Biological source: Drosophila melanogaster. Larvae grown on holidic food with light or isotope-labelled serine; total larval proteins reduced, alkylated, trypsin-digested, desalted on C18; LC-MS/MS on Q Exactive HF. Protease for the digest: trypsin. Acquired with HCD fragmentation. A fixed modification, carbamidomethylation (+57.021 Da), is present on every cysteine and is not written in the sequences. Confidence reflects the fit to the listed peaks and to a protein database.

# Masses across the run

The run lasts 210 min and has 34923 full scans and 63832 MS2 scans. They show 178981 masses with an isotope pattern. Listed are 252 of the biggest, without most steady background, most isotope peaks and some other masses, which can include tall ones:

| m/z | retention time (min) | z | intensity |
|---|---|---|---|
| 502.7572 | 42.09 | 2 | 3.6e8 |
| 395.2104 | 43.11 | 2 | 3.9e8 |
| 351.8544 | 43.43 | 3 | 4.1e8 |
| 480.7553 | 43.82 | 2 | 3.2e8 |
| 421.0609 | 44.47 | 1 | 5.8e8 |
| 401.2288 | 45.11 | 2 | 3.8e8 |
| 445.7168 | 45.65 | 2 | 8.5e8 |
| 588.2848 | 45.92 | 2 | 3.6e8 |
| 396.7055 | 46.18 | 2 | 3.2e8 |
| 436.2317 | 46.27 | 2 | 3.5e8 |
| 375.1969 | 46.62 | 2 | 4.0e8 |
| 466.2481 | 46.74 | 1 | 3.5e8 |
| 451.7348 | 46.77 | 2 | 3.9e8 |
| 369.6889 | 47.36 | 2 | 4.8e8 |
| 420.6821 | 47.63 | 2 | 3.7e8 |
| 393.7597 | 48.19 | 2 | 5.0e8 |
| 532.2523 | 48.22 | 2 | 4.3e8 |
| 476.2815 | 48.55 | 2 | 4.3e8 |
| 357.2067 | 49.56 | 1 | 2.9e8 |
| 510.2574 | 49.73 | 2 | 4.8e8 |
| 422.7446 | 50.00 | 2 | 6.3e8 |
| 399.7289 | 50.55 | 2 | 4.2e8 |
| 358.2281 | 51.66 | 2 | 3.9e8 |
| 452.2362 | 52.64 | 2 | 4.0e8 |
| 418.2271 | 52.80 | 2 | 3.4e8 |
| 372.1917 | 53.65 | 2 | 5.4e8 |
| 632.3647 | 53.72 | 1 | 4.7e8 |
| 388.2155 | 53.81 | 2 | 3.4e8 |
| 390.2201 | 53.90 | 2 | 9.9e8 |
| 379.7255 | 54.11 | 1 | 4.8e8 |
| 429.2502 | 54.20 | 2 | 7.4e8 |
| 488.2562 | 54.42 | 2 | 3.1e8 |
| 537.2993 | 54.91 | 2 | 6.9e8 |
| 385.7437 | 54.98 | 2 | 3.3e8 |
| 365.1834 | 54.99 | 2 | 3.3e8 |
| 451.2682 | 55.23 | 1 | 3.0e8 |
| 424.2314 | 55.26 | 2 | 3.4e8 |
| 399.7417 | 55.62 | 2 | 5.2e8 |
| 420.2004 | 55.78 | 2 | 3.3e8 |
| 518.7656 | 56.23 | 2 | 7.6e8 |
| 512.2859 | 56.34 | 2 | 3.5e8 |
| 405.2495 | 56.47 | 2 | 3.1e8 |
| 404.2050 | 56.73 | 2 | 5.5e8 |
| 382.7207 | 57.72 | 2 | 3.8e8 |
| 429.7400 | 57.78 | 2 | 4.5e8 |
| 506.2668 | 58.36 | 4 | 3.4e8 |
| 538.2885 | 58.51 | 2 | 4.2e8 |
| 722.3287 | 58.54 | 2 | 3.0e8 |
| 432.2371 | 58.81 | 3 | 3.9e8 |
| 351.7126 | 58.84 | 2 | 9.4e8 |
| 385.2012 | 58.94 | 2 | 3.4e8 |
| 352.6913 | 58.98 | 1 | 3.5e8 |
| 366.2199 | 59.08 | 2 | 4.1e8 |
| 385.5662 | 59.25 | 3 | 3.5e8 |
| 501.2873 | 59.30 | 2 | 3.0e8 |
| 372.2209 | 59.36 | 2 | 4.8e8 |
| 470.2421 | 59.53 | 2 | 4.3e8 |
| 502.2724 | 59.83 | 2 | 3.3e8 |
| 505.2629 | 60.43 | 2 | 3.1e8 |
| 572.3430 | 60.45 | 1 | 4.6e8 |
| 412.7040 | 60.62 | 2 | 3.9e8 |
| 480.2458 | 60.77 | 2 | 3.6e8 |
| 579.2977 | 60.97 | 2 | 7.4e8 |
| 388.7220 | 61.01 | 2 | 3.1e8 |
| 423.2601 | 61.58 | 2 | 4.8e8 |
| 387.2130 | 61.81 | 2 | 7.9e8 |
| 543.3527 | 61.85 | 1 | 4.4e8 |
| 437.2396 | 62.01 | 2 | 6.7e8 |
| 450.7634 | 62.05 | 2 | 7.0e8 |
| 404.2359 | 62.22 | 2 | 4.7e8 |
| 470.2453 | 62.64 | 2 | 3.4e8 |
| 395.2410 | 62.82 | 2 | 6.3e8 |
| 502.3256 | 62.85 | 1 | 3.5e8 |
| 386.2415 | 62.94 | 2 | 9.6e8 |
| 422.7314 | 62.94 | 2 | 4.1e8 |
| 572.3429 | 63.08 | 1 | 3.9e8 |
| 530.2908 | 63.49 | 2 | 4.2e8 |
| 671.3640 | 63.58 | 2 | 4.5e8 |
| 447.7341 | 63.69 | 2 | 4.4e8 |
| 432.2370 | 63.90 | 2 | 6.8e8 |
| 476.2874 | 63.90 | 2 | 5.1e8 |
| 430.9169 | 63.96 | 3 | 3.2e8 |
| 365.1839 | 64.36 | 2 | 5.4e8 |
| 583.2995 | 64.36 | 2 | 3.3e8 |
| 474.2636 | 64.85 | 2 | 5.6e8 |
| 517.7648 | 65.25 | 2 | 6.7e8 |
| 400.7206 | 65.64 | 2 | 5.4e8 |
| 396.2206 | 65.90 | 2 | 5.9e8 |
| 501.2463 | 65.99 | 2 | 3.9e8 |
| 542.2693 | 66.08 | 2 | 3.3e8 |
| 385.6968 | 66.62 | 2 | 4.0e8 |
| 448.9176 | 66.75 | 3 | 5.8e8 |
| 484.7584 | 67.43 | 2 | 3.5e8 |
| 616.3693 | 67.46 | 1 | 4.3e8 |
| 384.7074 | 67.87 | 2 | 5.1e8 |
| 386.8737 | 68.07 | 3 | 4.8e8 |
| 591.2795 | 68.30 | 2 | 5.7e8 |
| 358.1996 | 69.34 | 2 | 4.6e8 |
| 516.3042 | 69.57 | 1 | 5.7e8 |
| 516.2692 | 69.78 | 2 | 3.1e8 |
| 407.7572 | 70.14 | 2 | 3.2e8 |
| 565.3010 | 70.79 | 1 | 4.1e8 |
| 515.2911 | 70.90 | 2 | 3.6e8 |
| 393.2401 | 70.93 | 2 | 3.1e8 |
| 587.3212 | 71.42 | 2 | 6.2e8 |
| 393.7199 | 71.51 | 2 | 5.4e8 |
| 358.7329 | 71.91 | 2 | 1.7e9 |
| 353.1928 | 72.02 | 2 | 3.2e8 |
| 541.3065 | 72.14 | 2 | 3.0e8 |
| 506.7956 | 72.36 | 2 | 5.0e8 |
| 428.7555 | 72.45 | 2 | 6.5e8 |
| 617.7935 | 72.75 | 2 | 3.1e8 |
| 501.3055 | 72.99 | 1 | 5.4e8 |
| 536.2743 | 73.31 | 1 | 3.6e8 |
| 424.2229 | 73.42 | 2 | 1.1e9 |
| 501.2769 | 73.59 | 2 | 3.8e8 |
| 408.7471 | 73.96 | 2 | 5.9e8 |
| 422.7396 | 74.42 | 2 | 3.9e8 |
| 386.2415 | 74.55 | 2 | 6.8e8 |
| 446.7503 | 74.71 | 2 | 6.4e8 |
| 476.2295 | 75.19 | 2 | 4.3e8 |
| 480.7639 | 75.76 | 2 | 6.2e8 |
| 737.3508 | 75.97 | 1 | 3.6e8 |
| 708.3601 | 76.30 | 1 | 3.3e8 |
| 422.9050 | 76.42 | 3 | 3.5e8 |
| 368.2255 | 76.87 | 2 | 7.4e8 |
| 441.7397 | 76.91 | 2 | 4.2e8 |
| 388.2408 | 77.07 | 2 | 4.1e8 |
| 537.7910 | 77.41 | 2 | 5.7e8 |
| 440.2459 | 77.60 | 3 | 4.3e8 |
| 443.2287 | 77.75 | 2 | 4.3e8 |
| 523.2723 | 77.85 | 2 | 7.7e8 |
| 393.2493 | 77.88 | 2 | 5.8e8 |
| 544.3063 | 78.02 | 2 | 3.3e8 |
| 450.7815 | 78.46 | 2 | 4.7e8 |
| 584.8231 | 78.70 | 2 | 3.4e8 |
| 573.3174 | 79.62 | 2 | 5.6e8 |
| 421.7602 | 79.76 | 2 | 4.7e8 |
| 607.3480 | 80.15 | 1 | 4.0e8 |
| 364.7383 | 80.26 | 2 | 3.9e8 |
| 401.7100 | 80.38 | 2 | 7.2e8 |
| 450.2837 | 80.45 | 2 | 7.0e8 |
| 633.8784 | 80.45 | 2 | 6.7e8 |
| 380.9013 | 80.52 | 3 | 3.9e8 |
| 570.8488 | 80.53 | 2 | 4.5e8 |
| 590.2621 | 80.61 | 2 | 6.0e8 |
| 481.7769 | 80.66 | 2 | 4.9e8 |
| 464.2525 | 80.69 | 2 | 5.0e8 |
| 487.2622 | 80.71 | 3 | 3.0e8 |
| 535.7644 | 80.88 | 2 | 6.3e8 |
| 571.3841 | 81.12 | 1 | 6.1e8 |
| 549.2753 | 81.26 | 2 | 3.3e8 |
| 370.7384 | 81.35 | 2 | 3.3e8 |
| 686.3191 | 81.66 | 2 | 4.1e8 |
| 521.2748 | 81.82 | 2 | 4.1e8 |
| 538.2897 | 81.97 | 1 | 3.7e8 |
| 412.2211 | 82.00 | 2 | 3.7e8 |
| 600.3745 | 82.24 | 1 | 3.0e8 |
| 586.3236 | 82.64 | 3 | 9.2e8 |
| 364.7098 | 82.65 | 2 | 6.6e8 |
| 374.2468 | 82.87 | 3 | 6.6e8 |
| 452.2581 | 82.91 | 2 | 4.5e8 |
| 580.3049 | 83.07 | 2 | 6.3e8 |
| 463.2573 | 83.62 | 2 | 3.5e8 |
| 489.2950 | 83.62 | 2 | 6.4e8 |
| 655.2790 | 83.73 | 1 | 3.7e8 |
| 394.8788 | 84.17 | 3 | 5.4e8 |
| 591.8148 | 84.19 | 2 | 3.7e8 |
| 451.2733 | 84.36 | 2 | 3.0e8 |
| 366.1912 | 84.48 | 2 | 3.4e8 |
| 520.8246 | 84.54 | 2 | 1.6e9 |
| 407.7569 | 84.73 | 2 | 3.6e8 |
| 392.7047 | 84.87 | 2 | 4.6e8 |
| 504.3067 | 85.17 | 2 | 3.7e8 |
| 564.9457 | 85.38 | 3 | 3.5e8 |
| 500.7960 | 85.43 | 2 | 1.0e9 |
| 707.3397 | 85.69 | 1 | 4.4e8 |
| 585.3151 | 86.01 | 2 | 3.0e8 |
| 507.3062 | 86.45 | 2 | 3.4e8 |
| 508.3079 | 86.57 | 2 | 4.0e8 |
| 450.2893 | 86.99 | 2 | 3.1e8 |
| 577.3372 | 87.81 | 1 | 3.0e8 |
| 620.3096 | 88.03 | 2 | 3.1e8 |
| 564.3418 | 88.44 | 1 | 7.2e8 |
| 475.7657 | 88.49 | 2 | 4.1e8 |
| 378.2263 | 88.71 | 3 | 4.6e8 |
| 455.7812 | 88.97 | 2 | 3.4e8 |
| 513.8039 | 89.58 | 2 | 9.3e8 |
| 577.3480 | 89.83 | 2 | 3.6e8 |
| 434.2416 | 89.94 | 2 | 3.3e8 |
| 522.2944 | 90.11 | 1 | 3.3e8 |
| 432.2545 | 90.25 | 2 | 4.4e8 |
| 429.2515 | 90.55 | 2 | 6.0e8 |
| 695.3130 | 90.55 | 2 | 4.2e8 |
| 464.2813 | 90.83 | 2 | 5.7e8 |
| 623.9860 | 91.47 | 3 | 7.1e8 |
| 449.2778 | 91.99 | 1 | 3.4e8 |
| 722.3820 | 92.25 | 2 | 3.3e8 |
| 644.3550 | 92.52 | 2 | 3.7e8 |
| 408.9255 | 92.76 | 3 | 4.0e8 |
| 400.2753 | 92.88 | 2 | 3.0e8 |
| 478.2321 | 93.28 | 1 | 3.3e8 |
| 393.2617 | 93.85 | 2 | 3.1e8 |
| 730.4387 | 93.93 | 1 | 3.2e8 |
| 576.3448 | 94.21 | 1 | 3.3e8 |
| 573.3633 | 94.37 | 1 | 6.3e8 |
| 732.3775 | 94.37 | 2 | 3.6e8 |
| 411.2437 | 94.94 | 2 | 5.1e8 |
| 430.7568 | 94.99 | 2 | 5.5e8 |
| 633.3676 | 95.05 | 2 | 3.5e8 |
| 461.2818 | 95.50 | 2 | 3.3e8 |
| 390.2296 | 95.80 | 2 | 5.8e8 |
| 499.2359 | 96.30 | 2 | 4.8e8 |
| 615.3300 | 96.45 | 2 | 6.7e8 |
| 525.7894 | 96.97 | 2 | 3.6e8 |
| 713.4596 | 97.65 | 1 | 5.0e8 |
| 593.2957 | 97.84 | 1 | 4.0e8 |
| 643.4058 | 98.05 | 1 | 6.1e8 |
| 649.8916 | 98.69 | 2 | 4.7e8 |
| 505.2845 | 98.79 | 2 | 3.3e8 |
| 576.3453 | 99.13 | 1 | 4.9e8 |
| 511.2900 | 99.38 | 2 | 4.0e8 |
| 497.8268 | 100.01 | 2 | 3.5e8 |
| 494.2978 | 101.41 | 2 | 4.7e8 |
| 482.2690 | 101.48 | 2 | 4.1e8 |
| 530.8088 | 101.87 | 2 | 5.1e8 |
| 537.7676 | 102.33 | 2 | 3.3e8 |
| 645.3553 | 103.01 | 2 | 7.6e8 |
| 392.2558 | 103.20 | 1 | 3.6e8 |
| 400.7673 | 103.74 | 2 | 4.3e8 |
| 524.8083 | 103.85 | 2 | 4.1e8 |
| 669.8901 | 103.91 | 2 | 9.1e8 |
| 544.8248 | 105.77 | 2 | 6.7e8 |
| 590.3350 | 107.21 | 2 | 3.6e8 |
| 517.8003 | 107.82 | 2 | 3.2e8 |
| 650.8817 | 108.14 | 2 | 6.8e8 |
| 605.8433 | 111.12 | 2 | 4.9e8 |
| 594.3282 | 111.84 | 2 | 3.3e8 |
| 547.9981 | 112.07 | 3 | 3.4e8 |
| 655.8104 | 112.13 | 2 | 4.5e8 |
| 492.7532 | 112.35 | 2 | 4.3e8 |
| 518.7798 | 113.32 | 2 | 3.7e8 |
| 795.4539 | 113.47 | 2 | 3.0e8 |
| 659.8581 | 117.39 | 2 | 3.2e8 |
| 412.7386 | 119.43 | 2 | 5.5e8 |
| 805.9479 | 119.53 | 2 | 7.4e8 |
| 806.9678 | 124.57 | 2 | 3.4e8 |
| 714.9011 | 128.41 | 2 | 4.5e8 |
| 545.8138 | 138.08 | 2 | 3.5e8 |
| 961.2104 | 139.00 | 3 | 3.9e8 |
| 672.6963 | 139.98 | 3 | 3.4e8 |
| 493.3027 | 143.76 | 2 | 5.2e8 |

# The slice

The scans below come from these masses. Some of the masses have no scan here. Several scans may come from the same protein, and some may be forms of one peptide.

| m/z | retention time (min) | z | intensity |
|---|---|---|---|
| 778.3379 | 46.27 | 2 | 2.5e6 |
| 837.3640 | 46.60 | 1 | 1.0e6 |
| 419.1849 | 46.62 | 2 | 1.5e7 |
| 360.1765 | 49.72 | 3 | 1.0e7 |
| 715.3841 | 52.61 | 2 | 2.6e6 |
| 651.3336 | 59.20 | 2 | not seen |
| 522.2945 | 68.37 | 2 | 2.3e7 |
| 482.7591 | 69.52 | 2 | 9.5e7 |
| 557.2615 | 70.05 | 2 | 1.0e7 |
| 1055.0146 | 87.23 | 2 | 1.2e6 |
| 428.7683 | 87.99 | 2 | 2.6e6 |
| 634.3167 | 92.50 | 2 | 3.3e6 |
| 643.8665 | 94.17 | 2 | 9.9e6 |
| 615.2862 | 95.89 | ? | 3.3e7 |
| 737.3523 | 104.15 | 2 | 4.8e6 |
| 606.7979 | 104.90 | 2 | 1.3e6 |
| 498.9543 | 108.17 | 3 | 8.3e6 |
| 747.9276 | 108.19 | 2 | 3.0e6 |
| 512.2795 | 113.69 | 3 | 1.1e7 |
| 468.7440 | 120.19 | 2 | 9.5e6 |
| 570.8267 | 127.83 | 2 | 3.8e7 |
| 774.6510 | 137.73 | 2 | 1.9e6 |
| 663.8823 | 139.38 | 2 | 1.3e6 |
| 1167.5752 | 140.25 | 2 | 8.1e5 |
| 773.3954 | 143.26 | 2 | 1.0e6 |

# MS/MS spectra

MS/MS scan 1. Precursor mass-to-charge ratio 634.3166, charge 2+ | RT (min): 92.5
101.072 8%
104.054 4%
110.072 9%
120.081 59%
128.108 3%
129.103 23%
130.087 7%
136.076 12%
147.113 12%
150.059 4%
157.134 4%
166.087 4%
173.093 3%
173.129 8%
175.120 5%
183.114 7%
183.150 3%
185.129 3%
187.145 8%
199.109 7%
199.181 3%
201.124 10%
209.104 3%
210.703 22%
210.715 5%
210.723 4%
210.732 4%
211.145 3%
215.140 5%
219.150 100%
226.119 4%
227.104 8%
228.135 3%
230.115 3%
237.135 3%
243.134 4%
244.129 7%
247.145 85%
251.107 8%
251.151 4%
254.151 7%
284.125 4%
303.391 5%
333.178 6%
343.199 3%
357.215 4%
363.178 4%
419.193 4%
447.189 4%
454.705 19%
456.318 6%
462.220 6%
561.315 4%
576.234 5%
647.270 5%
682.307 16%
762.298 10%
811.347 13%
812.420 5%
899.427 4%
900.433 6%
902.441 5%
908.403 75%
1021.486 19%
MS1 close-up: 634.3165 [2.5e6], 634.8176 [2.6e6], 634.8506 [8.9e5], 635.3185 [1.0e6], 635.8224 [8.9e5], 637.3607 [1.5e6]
Hits:
1. FVLPEGYEADK - 99%
Fragment annotation: 219.150 is a2, 247.145 is b2, 908.403 is y8, 120.081 is imm F, 129.103 is y1-H2O, 454.705 is y8^2, 1021.486 is y9, 682.307 is y6, 811.347 is y7, 136.076 is imm Y, 147.113 is y1, 227.104 is int PE, 244.129 is y2-H2O, 199.109 is int PE-CO, 130.087 is y1-NH3, 333.178 is y3, 462.220 is y4, 576.234 is int PEGYE, 647.270 is int PEGYEA, 284.125 is int PEG, 447.189 is int PEGY, 183.150 is int LP-CO, 211.145 is int LP

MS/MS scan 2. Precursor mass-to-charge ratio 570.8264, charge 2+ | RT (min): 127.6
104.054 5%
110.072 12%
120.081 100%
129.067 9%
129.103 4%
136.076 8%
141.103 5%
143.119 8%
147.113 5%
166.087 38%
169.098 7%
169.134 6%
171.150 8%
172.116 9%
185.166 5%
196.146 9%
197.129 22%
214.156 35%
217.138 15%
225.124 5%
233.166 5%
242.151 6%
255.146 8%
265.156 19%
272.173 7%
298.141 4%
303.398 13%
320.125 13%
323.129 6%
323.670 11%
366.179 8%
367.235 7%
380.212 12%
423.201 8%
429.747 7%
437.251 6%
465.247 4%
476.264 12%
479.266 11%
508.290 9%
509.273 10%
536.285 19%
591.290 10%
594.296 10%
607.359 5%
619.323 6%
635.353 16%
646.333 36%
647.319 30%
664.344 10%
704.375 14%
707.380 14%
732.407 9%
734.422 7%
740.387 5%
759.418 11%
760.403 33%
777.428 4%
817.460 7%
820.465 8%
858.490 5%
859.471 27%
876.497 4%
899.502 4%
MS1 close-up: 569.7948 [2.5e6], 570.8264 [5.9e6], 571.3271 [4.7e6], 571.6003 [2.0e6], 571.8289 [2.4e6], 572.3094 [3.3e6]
Hits: no peptide assigned

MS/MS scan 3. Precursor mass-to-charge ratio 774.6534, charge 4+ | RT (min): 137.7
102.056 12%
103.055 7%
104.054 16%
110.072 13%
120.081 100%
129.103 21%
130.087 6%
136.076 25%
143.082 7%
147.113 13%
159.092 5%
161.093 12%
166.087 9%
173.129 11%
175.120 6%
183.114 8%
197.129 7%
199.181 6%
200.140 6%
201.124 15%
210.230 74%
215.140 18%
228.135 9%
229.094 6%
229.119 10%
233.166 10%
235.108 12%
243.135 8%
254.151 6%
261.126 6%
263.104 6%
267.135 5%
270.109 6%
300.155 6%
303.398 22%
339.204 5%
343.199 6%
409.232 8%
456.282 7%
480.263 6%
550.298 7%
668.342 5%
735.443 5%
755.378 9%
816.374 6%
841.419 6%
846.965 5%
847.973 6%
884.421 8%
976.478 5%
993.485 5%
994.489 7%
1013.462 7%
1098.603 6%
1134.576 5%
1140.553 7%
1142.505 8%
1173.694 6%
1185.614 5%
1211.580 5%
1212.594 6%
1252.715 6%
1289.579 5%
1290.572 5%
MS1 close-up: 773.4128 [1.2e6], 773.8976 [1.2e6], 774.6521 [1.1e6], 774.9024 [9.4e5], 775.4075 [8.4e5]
Hits:
1. VKELYKELGLPSTYAIFEEESYNMIK selected as M+1 - 90%
Fragment annotation: 120.081 is imm F, 136.076 is imm Y, 129.103 is y1-H2O, 104.054 is imm M, 147.113 is y1, 102.056 is imm E, 755.378 is y6, 1142.505 is y9, 884.421 is y7, 1013.462 is y8, 130.087 is y1-NH3, 300.155 is int ELG, 1173.694 is b10, 1290.572 is y10 isotope, 1289.579 is y10, 339.204 is b3-H2O, 668.342 is y5, 846.965 is b15^2

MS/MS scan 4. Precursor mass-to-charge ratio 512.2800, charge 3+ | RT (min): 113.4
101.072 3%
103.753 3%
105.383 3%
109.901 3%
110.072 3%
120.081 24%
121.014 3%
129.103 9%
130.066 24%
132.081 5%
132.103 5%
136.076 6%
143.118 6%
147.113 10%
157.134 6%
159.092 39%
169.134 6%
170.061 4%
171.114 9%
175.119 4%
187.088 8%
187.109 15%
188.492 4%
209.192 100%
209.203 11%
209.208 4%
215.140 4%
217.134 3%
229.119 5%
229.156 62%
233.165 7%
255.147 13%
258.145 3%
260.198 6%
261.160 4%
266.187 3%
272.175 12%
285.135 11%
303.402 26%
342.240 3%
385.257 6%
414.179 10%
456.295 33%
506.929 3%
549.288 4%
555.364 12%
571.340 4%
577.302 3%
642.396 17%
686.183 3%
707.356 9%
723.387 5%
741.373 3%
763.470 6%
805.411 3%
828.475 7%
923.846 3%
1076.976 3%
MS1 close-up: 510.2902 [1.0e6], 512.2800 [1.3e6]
Hits:
1. FHEPPVWSVALPR - 99%
Fragment annotation: 159.092 is imm W, 456.295 is y4, 120.081 is imm F, 642.396 is y6, 255.147 is y2-NH3, 555.364 is y5, 272.175 is y2, 285.135 is b2, 414.179 is b3, 707.356 is b6, 828.475 is y7, 385.257 is y3, 175.119 is y1, 110.072 is imm H, 258.145 is int SVA

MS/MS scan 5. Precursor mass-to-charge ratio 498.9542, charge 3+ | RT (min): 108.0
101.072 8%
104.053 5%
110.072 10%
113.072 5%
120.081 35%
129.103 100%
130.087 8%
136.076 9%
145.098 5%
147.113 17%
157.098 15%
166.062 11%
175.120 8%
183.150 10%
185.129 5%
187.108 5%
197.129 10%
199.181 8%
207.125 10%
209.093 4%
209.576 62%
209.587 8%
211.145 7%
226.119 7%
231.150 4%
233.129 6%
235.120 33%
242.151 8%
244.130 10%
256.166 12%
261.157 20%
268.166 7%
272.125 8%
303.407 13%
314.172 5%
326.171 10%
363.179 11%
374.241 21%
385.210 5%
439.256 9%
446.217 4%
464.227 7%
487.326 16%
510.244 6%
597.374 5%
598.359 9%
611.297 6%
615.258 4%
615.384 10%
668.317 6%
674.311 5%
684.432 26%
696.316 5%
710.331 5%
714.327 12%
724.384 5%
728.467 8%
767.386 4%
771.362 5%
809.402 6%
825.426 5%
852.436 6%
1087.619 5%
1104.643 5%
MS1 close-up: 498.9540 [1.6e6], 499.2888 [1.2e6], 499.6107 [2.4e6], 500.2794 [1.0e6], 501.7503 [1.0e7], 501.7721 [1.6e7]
Hits:
1. GVPHQTFLQILNK - 99%
Fragment annotation: 129.103 is a2, 120.081 is imm F, 235.120 is int PH, 374.241 is y3, 261.157 is y2, 147.113 is y1, 487.326 is y4, 157.098 is b2, 363.179 is int PHQ, 110.072 is imm H, 197.129 is int VP, 615.384 is y5, 207.125 is int PH-CO, 244.130 is y2-NH3, 598.359 is y5-NH3, 242.151 is int LQ, 728.467 is y6, 101.072 is imm Q, 130.087 is y1-NH3, 464.227 is int PHQT, 611.297 is int PHQTF, 1087.619 is y9-NH3, 1104.643 is y9, 724.384 is int PHQTFL, 767.386 is b7

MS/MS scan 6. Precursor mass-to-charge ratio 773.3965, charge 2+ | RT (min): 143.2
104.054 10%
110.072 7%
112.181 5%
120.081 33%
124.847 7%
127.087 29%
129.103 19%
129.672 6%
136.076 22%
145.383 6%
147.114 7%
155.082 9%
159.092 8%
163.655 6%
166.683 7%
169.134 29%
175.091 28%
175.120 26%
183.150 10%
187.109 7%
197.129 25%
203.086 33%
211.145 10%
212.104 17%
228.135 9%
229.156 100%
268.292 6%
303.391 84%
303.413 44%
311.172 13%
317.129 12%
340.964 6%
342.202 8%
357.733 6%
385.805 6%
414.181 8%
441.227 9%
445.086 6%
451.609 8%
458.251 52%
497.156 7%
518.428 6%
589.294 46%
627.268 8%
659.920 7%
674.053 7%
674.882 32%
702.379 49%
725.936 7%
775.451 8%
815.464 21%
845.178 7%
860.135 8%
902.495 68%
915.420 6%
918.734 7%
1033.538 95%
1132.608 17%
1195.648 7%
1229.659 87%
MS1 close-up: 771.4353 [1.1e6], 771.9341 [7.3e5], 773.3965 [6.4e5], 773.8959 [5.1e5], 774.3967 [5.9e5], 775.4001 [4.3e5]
Hits:
1. AMNPVMSILMPWR - 99%
Fragment annotation: 1033.538 is y8, 1229.659 is y10, 902.495 is y7, 458.251 is y3, 702.379 is y5, 589.294 is y4, 203.086 is b2, 169.134 is int PV-CO, 175.091 is a2, 175.120 is y1, 197.129 is int PV, 815.464 is y6, 1132.608 is y9, 212.104 is int NP, 311.172 is int NPV, 317.129 is b3, 104.054 is imm M, 441.227 is y3-NH3, 414.181 is b4, 159.092 is imm W, 627.268 is b6-NH3

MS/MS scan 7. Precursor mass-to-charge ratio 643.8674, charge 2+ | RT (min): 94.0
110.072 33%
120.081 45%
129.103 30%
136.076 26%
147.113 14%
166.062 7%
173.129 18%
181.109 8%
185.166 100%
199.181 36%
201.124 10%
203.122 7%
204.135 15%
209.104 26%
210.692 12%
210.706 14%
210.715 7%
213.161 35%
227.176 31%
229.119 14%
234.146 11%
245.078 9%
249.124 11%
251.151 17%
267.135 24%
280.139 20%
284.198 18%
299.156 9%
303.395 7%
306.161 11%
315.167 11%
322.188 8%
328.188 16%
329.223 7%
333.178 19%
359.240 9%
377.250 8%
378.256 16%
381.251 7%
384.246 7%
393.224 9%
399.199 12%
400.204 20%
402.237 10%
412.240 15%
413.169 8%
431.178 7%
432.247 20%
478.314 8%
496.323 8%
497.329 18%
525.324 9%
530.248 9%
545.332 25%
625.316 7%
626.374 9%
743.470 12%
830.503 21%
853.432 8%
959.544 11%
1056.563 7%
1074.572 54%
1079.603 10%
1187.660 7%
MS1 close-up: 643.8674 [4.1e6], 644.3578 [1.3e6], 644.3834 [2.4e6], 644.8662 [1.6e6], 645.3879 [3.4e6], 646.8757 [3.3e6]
Hits:
1. VLDESVVLVEGK - 99%
Fragment annotation: 185.166 is a2, 1074.572 is y10, 213.161 is b2, 129.103 is y1-H2O, 545.332 is y5, 830.503 is y8, 432.247 is y4, 333.178 is y3, 328.188 is b3, 204.135 is y2, 147.113 is y1, 743.470 is y7, 959.544 is y9, 315.167 is y3-H2O, 1187.660 is y11, 1056.563 is y10-H2O, 625.316 is b6-H2O, 431.178 is int DESV

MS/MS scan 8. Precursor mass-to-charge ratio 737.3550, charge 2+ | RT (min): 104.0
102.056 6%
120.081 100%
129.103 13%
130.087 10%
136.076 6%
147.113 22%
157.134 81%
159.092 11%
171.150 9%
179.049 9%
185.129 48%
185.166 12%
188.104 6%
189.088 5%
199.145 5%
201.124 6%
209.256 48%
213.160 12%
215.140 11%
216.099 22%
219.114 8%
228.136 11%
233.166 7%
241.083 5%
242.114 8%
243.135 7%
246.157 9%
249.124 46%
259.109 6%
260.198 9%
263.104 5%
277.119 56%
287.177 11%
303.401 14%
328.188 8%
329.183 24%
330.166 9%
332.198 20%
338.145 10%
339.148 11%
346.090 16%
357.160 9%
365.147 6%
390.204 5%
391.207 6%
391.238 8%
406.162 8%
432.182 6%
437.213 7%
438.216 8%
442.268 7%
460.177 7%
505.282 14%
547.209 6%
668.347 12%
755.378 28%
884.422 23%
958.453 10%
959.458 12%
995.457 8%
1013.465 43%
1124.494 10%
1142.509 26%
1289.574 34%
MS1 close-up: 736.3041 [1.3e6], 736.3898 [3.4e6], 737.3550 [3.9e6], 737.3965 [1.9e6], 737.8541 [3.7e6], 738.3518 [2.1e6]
Hits:
1. AIFEEESYNMIK - 99%
Fragment annotation: 120.081 is imm F, 157.134 is a2, 277.119 is int FE, 185.129 is b2, 249.124 is int FE-CO, 1013.465 is y8, 1289.574 is y10, 755.378 is y6, 1142.509 is y9, 884.422 is y7, 147.113 is y1, 332.198 is b3, 505.282 is y4, 129.103 is y1-H2O, 668.347 is y5, 1124.494 is y9-H2O, 130.087 is y1-NH3, 260.198 is y2, 391.238 is y3, 406.162 is int FEE, 995.457 is y8-H2O, 259.109 is int FE-H2O, 102.056 is imm E, 365.147 is int SYN, 136.076 is imm Y, 390.204 is int IFE

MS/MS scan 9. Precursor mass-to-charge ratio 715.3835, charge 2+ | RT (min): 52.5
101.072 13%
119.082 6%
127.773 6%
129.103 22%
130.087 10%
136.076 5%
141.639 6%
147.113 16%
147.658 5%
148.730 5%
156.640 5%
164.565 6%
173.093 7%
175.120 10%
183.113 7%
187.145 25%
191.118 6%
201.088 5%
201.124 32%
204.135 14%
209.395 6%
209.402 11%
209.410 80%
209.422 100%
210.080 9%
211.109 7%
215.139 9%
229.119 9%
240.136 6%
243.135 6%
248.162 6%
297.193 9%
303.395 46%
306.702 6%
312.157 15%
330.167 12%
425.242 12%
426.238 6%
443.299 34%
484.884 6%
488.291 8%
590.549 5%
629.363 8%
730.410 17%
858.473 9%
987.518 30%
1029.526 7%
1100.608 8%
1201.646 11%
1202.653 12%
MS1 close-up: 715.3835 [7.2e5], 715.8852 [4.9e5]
Hits:
1. EVTIEQTGEPAKK - 99%
Fragment annotation: 443.299 is y4, 201.124 is a2, 987.518 is y9, 129.103 is y1-H2O, 730.410 is y7, 147.113 is y1, 312.157 is b3-H2O, 101.072 is imm Q, 330.167 is b3, 1202.653 is y11 isotope, 425.242 is b4-H2O, 1201.646 is y11, 130.087 is y1-NH3, 297.193 is int PAK, 858.473 is y8, 229.119 is b2, 629.363 is y6, 1100.608 is y10, 211.109 is b2-H2O, 426.238 is int EPAK

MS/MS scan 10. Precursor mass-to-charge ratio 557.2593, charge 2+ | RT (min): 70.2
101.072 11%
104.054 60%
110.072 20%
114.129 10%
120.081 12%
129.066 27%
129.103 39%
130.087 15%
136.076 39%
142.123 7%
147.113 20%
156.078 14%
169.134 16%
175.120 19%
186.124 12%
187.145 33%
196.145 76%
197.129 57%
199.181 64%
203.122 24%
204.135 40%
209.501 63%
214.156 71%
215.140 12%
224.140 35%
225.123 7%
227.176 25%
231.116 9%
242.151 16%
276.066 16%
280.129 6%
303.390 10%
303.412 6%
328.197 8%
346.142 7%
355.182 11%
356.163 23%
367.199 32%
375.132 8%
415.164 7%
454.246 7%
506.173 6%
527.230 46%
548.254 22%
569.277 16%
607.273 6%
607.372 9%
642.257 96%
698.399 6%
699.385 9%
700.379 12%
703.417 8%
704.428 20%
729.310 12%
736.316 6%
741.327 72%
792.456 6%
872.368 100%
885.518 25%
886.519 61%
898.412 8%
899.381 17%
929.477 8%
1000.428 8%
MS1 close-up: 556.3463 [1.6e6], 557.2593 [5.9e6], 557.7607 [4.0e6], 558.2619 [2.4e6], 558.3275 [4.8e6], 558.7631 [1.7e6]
Hits:
1. QIMVDCYGK - 99%
Fragment annotation: 872.368 is y7, 642.257 is y5, 741.327 is y6, 214.156 is a2, 104.054 is imm M, 527.230 is y4, 204.135 is y2, 129.103 is y1-H2O, 136.076 is imm Y, 224.140 is b2-H2O, 367.199 is y3, 203.122 is int MV-CO, 356.163 is b3-NH3, 548.254 is p-H2O^2, 147.113 is y1, 569.277 is b5-H2O, 276.066 is int DC, 242.151 is b2, 130.087 is y1-NH3, 186.124 is y2-H2O, 729.310 is b6-H2O, 355.182 is b3-H2O, 101.072 is a1, 231.116 is int MV, 375.132 is int VDC, 225.123 is b2-NH3, 454.246 is b4-H2O, 506.173 is int MVDC

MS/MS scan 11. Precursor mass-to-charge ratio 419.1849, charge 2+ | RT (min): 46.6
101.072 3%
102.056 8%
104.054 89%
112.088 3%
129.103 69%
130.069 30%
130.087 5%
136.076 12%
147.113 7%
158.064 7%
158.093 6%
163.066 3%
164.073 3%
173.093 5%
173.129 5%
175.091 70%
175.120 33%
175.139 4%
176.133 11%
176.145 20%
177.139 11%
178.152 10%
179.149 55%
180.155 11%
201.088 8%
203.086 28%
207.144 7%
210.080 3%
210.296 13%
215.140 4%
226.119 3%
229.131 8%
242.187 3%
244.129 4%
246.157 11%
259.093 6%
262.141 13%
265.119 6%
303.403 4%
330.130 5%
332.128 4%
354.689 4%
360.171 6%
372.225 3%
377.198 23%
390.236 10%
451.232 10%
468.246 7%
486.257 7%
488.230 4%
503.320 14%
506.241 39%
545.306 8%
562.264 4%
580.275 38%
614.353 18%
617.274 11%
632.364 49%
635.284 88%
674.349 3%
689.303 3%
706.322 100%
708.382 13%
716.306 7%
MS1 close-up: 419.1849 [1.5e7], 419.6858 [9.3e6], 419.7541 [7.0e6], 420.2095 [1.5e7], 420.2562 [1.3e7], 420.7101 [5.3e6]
Hits:
1. MAEEMAR - 99%
Fragment annotation: 706.322 is y6, 104.054 is imm M, 635.284 is y5, 175.091 is a2, 506.241 is y4, 175.120 is y1, 203.086 is b2, 377.198 is y3, 246.157 is y2, 617.274 is y5-H2O, 102.056 is imm E, 229.131 is y2-NH3, 201.088 is int AE, 259.093 is int EE, 158.093 is y1-NH3, 360.171 is y3-NH3, 173.093 is int AE-CO, 330.130 is int AEE, 332.128 is b3, 488.230 is y4-H2O, 112.088 is imm R-NH3

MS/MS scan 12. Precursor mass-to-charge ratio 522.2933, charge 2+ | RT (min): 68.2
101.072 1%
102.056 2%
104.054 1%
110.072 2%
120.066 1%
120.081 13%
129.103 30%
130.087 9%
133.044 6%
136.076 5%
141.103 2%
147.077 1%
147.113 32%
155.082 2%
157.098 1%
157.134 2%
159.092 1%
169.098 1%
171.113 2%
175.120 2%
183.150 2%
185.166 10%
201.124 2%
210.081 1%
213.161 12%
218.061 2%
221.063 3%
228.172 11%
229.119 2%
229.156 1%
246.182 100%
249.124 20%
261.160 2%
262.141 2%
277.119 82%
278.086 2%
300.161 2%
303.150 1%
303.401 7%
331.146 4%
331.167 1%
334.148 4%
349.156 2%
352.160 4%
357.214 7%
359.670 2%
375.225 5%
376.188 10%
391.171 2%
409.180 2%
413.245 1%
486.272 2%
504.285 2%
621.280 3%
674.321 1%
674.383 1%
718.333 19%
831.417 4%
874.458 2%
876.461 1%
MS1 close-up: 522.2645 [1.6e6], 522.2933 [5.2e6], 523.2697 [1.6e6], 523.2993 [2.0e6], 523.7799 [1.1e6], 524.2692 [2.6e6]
Hits:
1. VLLPSQACR - 90%
Fragment annotation: 718.333 is y6, 213.161 is b2, 185.166 is a2, 133.044 is imm C(cam), 831.417 is y7, 621.280 is y5, 359.670 is y6^2, 175.120 is y1, 101.072 is imm Q

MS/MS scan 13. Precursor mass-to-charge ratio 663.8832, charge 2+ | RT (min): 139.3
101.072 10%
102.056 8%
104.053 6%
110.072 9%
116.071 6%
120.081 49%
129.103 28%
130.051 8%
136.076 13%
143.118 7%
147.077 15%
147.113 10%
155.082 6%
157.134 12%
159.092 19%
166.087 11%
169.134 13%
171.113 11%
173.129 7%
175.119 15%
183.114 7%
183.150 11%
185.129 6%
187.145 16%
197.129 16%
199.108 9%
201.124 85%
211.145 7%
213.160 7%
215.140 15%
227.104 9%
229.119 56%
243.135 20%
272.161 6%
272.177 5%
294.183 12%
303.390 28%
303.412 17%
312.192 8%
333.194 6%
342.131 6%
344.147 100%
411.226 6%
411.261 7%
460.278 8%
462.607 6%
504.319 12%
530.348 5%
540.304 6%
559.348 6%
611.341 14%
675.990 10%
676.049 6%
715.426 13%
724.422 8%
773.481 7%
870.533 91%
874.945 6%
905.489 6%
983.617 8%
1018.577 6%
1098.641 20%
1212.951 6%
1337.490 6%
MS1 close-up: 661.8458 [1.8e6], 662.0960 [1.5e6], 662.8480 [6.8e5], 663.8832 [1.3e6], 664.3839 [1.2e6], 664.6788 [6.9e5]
Hits:
1. DLDLPTLVEALK - 99%
Fragment annotation: 344.147 is b3, 870.533 is y8, 201.124 is a2, 229.119 is b2, 129.103 is y1-H2O, 1098.641 is y10, 187.145 is int TL-CO, 197.129 is int TL-H2O, 215.140 is int TL, 611.341 is int PTLVEA, 294.183 is int LPT-H2O, 157.134 is int AL-CO, 183.150 is int LP-CO, 171.113 is int PT-CO, 147.113 is y1, 199.108 is int PT, 312.192 is int LPT, 460.278 is y4, 102.056 is imm E, 983.617 is y9, 211.145 is int LP, 213.160 is int LV, 773.481 is y7, 411.261 is int PTLV, 185.129 is int AL, 559.348 is y5, 540.304 is int PTLVE

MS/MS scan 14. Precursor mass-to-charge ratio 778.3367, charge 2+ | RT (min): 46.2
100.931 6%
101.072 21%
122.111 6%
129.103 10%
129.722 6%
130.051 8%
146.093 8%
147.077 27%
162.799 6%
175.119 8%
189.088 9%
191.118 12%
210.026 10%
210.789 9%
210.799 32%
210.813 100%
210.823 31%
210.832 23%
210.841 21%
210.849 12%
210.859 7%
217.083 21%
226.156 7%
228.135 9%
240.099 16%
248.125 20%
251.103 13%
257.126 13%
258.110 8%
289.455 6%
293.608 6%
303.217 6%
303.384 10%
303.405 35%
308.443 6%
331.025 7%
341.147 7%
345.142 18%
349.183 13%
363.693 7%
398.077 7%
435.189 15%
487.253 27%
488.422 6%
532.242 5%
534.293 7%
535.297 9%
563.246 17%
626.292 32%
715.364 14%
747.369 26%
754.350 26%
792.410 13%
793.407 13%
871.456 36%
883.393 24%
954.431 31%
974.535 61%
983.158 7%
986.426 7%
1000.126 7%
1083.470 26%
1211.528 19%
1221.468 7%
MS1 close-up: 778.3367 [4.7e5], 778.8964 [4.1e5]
Hits:
1. SEQQEAEQGGYSSR - 99%
Fragment annotation: 626.292 is y6, 954.431 is y9, 1083.470 is y10, 754.350 is y7, 883.393 is y8, 101.072 is imm Q, 217.083 is b2, 1211.528 is y11, 345.142 is b3, 349.183 is y3, 189.088 is a2, 175.119 is y1

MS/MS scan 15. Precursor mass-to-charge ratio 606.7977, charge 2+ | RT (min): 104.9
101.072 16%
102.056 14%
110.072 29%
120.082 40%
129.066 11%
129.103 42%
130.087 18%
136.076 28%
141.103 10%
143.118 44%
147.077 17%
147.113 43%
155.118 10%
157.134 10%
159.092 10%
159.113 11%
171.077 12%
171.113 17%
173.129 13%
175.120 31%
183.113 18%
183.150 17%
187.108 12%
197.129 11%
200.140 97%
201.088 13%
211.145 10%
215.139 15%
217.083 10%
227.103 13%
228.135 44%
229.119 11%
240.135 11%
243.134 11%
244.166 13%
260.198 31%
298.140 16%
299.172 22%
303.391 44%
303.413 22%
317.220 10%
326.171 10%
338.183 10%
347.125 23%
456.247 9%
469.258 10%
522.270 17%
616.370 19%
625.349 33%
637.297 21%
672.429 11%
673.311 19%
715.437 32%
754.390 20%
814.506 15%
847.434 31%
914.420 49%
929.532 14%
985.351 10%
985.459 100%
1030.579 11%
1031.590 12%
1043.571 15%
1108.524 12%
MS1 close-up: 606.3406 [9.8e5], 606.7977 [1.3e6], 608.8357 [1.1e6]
Hits:
1. NLACEGVFFR - 99%
Fragment annotation: 985.459 is y8, 200.140 is a2, 914.420 is y7, 228.135 is b2, 120.082 is imm F, 625.349 is y5, 175.120 is y1, 299.172 is b3, 754.390 is y6, 102.056 is imm E, 469.258 is y3

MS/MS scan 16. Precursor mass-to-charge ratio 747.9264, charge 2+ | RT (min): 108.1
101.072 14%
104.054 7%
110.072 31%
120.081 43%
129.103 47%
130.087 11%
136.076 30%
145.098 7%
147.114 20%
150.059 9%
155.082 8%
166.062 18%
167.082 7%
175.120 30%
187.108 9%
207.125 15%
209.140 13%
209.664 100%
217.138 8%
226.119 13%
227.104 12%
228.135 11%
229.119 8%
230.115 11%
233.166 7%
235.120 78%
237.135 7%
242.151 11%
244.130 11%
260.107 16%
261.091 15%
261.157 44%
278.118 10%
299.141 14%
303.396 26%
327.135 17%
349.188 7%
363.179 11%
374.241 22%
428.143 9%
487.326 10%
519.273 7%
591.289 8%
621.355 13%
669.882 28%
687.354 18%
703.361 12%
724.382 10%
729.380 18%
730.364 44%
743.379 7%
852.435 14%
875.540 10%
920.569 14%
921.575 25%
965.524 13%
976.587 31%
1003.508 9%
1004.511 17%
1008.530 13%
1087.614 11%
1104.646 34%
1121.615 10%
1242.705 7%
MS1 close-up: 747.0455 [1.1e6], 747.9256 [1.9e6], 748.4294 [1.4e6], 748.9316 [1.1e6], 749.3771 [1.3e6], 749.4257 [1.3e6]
The same neutral mass as scan 5, in a different charge state and at about the same time. The peaks in common include that scan's y1, y2, y3, y4 and y9.
Hits:
1. GVPHQTFLQILNK - 99%
Fragment annotation: 129.103 is a2, 261.157 is y2, 120.081 is imm F, 1104.646 is y9, 110.072 is imm H, 976.587 is y8, 669.882 is y11^2, 374.241 is y3, 147.114 is y1, 101.072 is imm Q, 621.355 is y10^2, 1008.530 is b9, 363.179 is int PHQ, 244.130 is y2-NH3, 130.087 is y1-NH3, 1087.614 is y9-NH3, 724.382 is int PHQTFL, 1121.615 is b10, 487.326 is y4, 875.540 is y7, 519.273 is b5

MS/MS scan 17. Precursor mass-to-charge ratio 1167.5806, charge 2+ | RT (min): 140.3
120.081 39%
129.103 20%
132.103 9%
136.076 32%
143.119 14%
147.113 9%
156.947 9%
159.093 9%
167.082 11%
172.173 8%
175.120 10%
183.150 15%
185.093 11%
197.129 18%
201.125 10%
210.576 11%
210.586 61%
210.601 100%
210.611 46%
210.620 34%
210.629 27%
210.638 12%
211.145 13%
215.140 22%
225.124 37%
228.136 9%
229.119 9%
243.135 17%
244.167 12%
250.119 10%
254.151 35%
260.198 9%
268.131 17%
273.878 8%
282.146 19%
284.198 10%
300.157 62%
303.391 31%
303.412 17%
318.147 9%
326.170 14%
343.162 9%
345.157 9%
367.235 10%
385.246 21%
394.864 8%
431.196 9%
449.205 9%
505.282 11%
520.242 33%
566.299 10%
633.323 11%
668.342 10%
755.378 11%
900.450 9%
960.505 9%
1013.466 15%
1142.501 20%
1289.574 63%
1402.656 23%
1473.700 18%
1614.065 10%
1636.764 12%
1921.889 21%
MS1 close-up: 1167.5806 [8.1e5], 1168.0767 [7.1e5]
Relative to scan 8, this peptide measures about 860.45 Da heavier. Shared peaks include scan 8's y1, y2, y4, y5, y6, y8, y9 and y10.
Hits:
1. ELGLPSTYAIFEEESYNMIK - 90%
Fragment annotation: 1289.574 is y10, 300.157 is b3, 120.081 is imm F, 225.124 is b2-H2O, 520.242 is int PSTYA, 136.076 is imm Y, 1402.656 is y11, 215.140 is a2, 1921.889 is y16, 129.103 is y1-H2O, 1142.501 is y9, 282.146 is b3-H2O, 1473.700 is y12, 243.135 is b2, 1013.466 is y8, 1636.764 is y13, 633.323 is int PSTYAI, 755.378 is y6, 505.282 is y4, 284.198 is int LGL, 668.342 is y5, 260.198 is y2, 449.205 is int PSTY, 147.113 is y1

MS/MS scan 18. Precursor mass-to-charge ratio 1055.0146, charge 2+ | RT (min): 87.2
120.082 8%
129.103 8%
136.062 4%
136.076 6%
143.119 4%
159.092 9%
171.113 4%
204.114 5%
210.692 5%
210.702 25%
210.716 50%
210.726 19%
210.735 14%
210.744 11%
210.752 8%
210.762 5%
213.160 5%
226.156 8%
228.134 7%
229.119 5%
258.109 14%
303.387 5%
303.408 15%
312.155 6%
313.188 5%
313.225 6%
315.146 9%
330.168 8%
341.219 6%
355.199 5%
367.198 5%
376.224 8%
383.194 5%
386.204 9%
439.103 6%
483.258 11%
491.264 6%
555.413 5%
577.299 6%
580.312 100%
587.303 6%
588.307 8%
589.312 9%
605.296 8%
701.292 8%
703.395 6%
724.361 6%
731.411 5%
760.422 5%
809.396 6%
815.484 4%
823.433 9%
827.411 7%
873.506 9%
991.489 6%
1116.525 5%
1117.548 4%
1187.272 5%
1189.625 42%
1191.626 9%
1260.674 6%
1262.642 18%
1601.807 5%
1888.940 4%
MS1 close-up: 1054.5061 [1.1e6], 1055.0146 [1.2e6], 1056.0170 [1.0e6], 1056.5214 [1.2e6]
Hits:
1. WQEQEFAPPATVNKDGYK selected as M+1 - 90%
Fragment annotation: 1189.625 is y11, 823.433 is y7, 159.092 is imm W, 315.146 is b2, 120.082 is imm F, 701.292 is b5, 129.103 is y1-H2O, 1260.674 is y12, 724.361 is y6, 136.076 is imm Y, 367.198 is y3

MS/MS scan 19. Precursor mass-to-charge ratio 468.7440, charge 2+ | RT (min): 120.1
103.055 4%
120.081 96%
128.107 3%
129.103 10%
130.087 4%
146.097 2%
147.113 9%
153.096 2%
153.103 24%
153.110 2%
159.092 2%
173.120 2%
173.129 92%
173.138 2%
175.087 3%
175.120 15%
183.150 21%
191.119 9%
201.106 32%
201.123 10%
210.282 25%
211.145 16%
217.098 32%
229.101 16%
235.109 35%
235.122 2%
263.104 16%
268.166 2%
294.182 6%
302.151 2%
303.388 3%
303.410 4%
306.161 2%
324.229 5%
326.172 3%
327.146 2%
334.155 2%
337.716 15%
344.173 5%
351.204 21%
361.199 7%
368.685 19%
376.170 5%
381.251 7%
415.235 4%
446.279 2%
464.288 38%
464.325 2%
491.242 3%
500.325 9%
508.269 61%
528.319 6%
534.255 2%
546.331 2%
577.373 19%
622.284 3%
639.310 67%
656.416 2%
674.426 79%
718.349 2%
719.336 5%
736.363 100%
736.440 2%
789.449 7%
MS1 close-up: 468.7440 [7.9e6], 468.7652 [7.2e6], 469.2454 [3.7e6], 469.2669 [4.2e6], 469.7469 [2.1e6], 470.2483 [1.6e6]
Hits:
1. SLPMFWR - 95%
Fragment annotation: 736.363 is y5, 120.081 is imm F, 173.129 is a2, 639.310 is y4, 508.269 is y3, 201.106 is int PM-CO, 183.150 is int LP-CO, 368.685 is y5^2, 211.145 is int LP, 229.101 is int PM, 175.120 is y1, 201.123 is b2, 361.199 is y2, 376.170 is int PMF, 344.173 is y2-NH3, 719.336 is y5-NH3, 491.242 is y3-NH3, 622.284 is y4-NH3, 306.161 is int FW-CO, 334.155 is int FW, 159.092 is imm W

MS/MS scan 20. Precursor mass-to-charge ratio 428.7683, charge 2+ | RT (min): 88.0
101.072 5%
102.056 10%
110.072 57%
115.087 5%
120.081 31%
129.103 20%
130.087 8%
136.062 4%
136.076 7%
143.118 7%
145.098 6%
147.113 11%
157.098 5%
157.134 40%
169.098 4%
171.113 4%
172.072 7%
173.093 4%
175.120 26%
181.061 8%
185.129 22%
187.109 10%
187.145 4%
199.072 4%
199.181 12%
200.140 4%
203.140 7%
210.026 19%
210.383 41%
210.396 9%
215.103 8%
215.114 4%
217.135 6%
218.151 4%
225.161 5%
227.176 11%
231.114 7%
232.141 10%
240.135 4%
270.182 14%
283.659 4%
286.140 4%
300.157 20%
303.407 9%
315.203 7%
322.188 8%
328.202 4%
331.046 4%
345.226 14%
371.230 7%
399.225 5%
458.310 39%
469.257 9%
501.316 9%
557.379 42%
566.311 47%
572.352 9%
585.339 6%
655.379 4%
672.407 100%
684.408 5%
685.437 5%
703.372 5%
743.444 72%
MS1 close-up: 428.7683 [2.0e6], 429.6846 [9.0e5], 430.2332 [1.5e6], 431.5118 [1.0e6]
Hits:
1. IADVLLGR - 99%
Fragment annotation: 672.407 is y6, 743.444 is y7, 557.379 is y5, 157.134 is a2, 458.310 is y4, 175.120 is y1, 185.129 is b2, 300.157 is b3, 345.226 is y3, 199.181 is int LL-CO, 227.176 is int LL, 232.141 is y2, 187.109 is int DV-CO, 215.103 is int DV, 143.118 is int LG-CO, 371.230 is a4, 399.225 is b4, 328.202 is y3-NH3, 171.113 is int LG, 655.379 is y6-NH3, 286.140 is int ADV, 215.114 is y2-NH3

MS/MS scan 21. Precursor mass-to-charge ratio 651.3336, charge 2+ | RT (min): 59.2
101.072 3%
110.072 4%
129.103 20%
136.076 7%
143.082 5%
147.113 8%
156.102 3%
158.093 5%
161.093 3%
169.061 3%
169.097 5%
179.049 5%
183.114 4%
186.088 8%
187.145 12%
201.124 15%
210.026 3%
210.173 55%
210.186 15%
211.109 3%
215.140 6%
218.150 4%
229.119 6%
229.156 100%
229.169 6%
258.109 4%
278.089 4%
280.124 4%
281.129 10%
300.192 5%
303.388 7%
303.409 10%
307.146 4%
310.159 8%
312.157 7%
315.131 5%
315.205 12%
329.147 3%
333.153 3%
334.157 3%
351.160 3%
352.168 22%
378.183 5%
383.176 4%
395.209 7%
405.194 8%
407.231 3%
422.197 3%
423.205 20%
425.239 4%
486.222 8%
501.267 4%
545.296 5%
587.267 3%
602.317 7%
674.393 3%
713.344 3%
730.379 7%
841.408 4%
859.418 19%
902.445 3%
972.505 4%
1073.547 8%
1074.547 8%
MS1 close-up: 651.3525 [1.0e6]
Compared with scan 9, this peptide measures about 128.10 Da lighter. Shared peaks include scan 9's b2 and y1. Shifted by that mass: that scan's y4 to 315.205 (y3 here), y6 to 501.267 (y5 here), y7 to 602.317 (y6 here), y8 to 730.379 (y7 here), y9 to 859.418 (y8 here).
Hits:
1. EVTIEQTGEPAK - 99%
Fragment annotation: 129.103 is y1-H2O, 859.418 is y8, 201.124 is a2, 315.205 is y3, 1074.547 is y10 isotope, 1073.547 is y10, 147.113 is y1, 730.379 is y7, 312.157 is b3-H2O, 602.317 is y6, 229.119 is b2, 501.267 is y5, 972.505 is y9, 218.150 is y2, 841.408 is b8-NH3, 425.239 is b4-H2O, 101.072 is imm Q, 713.344 is y7-NH3, 211.109 is b2-H2O

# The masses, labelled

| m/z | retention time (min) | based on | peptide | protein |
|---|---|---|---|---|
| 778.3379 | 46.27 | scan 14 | SEQQEAEQGGYSSR | Hsp22 |
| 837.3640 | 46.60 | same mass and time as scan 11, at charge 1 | MAEEMAR | Hsp22 |
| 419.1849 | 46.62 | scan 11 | MAEEMAR | Hsp22 |
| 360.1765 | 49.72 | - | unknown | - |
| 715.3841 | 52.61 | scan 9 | EVTIEQTGEPAKK | Hsp22 |
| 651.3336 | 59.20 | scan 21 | EVTIEQTGEPAK | Hsp22 |
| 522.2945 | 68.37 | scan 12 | VLLPSQACR | amls |
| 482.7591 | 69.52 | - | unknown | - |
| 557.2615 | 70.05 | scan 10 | QIMVDCYGK | Fpps |
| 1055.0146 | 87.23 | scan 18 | WQEQEFAPPATVNKDGYK selected as M+1 | Hsp22 |
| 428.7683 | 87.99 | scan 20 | IADVLLGR | Fbp1 |
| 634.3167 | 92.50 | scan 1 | FVLPEGYEADK | Hsp22 |
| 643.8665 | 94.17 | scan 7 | VLDESVVLVEGK | Hsp22 |
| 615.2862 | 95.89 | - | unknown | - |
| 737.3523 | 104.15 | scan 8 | AIFEEESYNMIK | Fpps |
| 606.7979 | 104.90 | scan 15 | NLACEGVFFR | amls |
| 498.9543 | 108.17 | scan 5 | GVPHQTFLQILNK | Fpps |
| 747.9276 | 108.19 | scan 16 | GVPHQTFLQILNK | Fpps |
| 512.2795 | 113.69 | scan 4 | FHEPPVWSVALPR | Hsp22 |
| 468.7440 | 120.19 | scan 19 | SLPMFWR | Hsp22 |
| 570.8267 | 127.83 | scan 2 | unknown | - |
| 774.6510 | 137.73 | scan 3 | VKELYKELGLPSTYAIFEEESYNMIK selected as M+1 | Fpps |
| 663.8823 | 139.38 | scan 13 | DLDLPTLVEALK | amls |
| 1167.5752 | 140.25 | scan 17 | ELGLPSTYAIFEEESYNMIK | Fpps |
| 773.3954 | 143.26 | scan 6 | AMNPVMSILMPWR | Fbp1 |

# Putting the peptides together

- Scans 1, 4, 7, 9, 11, 14, 18, 19 and 21: 9 peptides of Heat shock protein 22 (Hsp22, P02515). These scans cover residues 3-16, 28-40, 48-65, 80-105, 111-121 and 150-162 of its 174 residues.
- Scans 3, 5, 8, 10, 16 and 17: 5 peptides of Farnesyl pyrophosphate synthase (Fpps, Q7KN61). These scans cover residues 350-358, 367-392 and 401-413 of its 419 residues.
- Scans 6 and 20: 2 peptides of Fat-body protein 1 (Fbp1, Q04691). These scans cover residues 206-218 and 716-723 of its 1029 residues.
- Scans 12, 13 and 15: 3 peptides of UBX domain-containing protein 6 (amls, Q7K0S5). These scans cover residues 127-136, 256-267 and 282-290 of its 441 residues.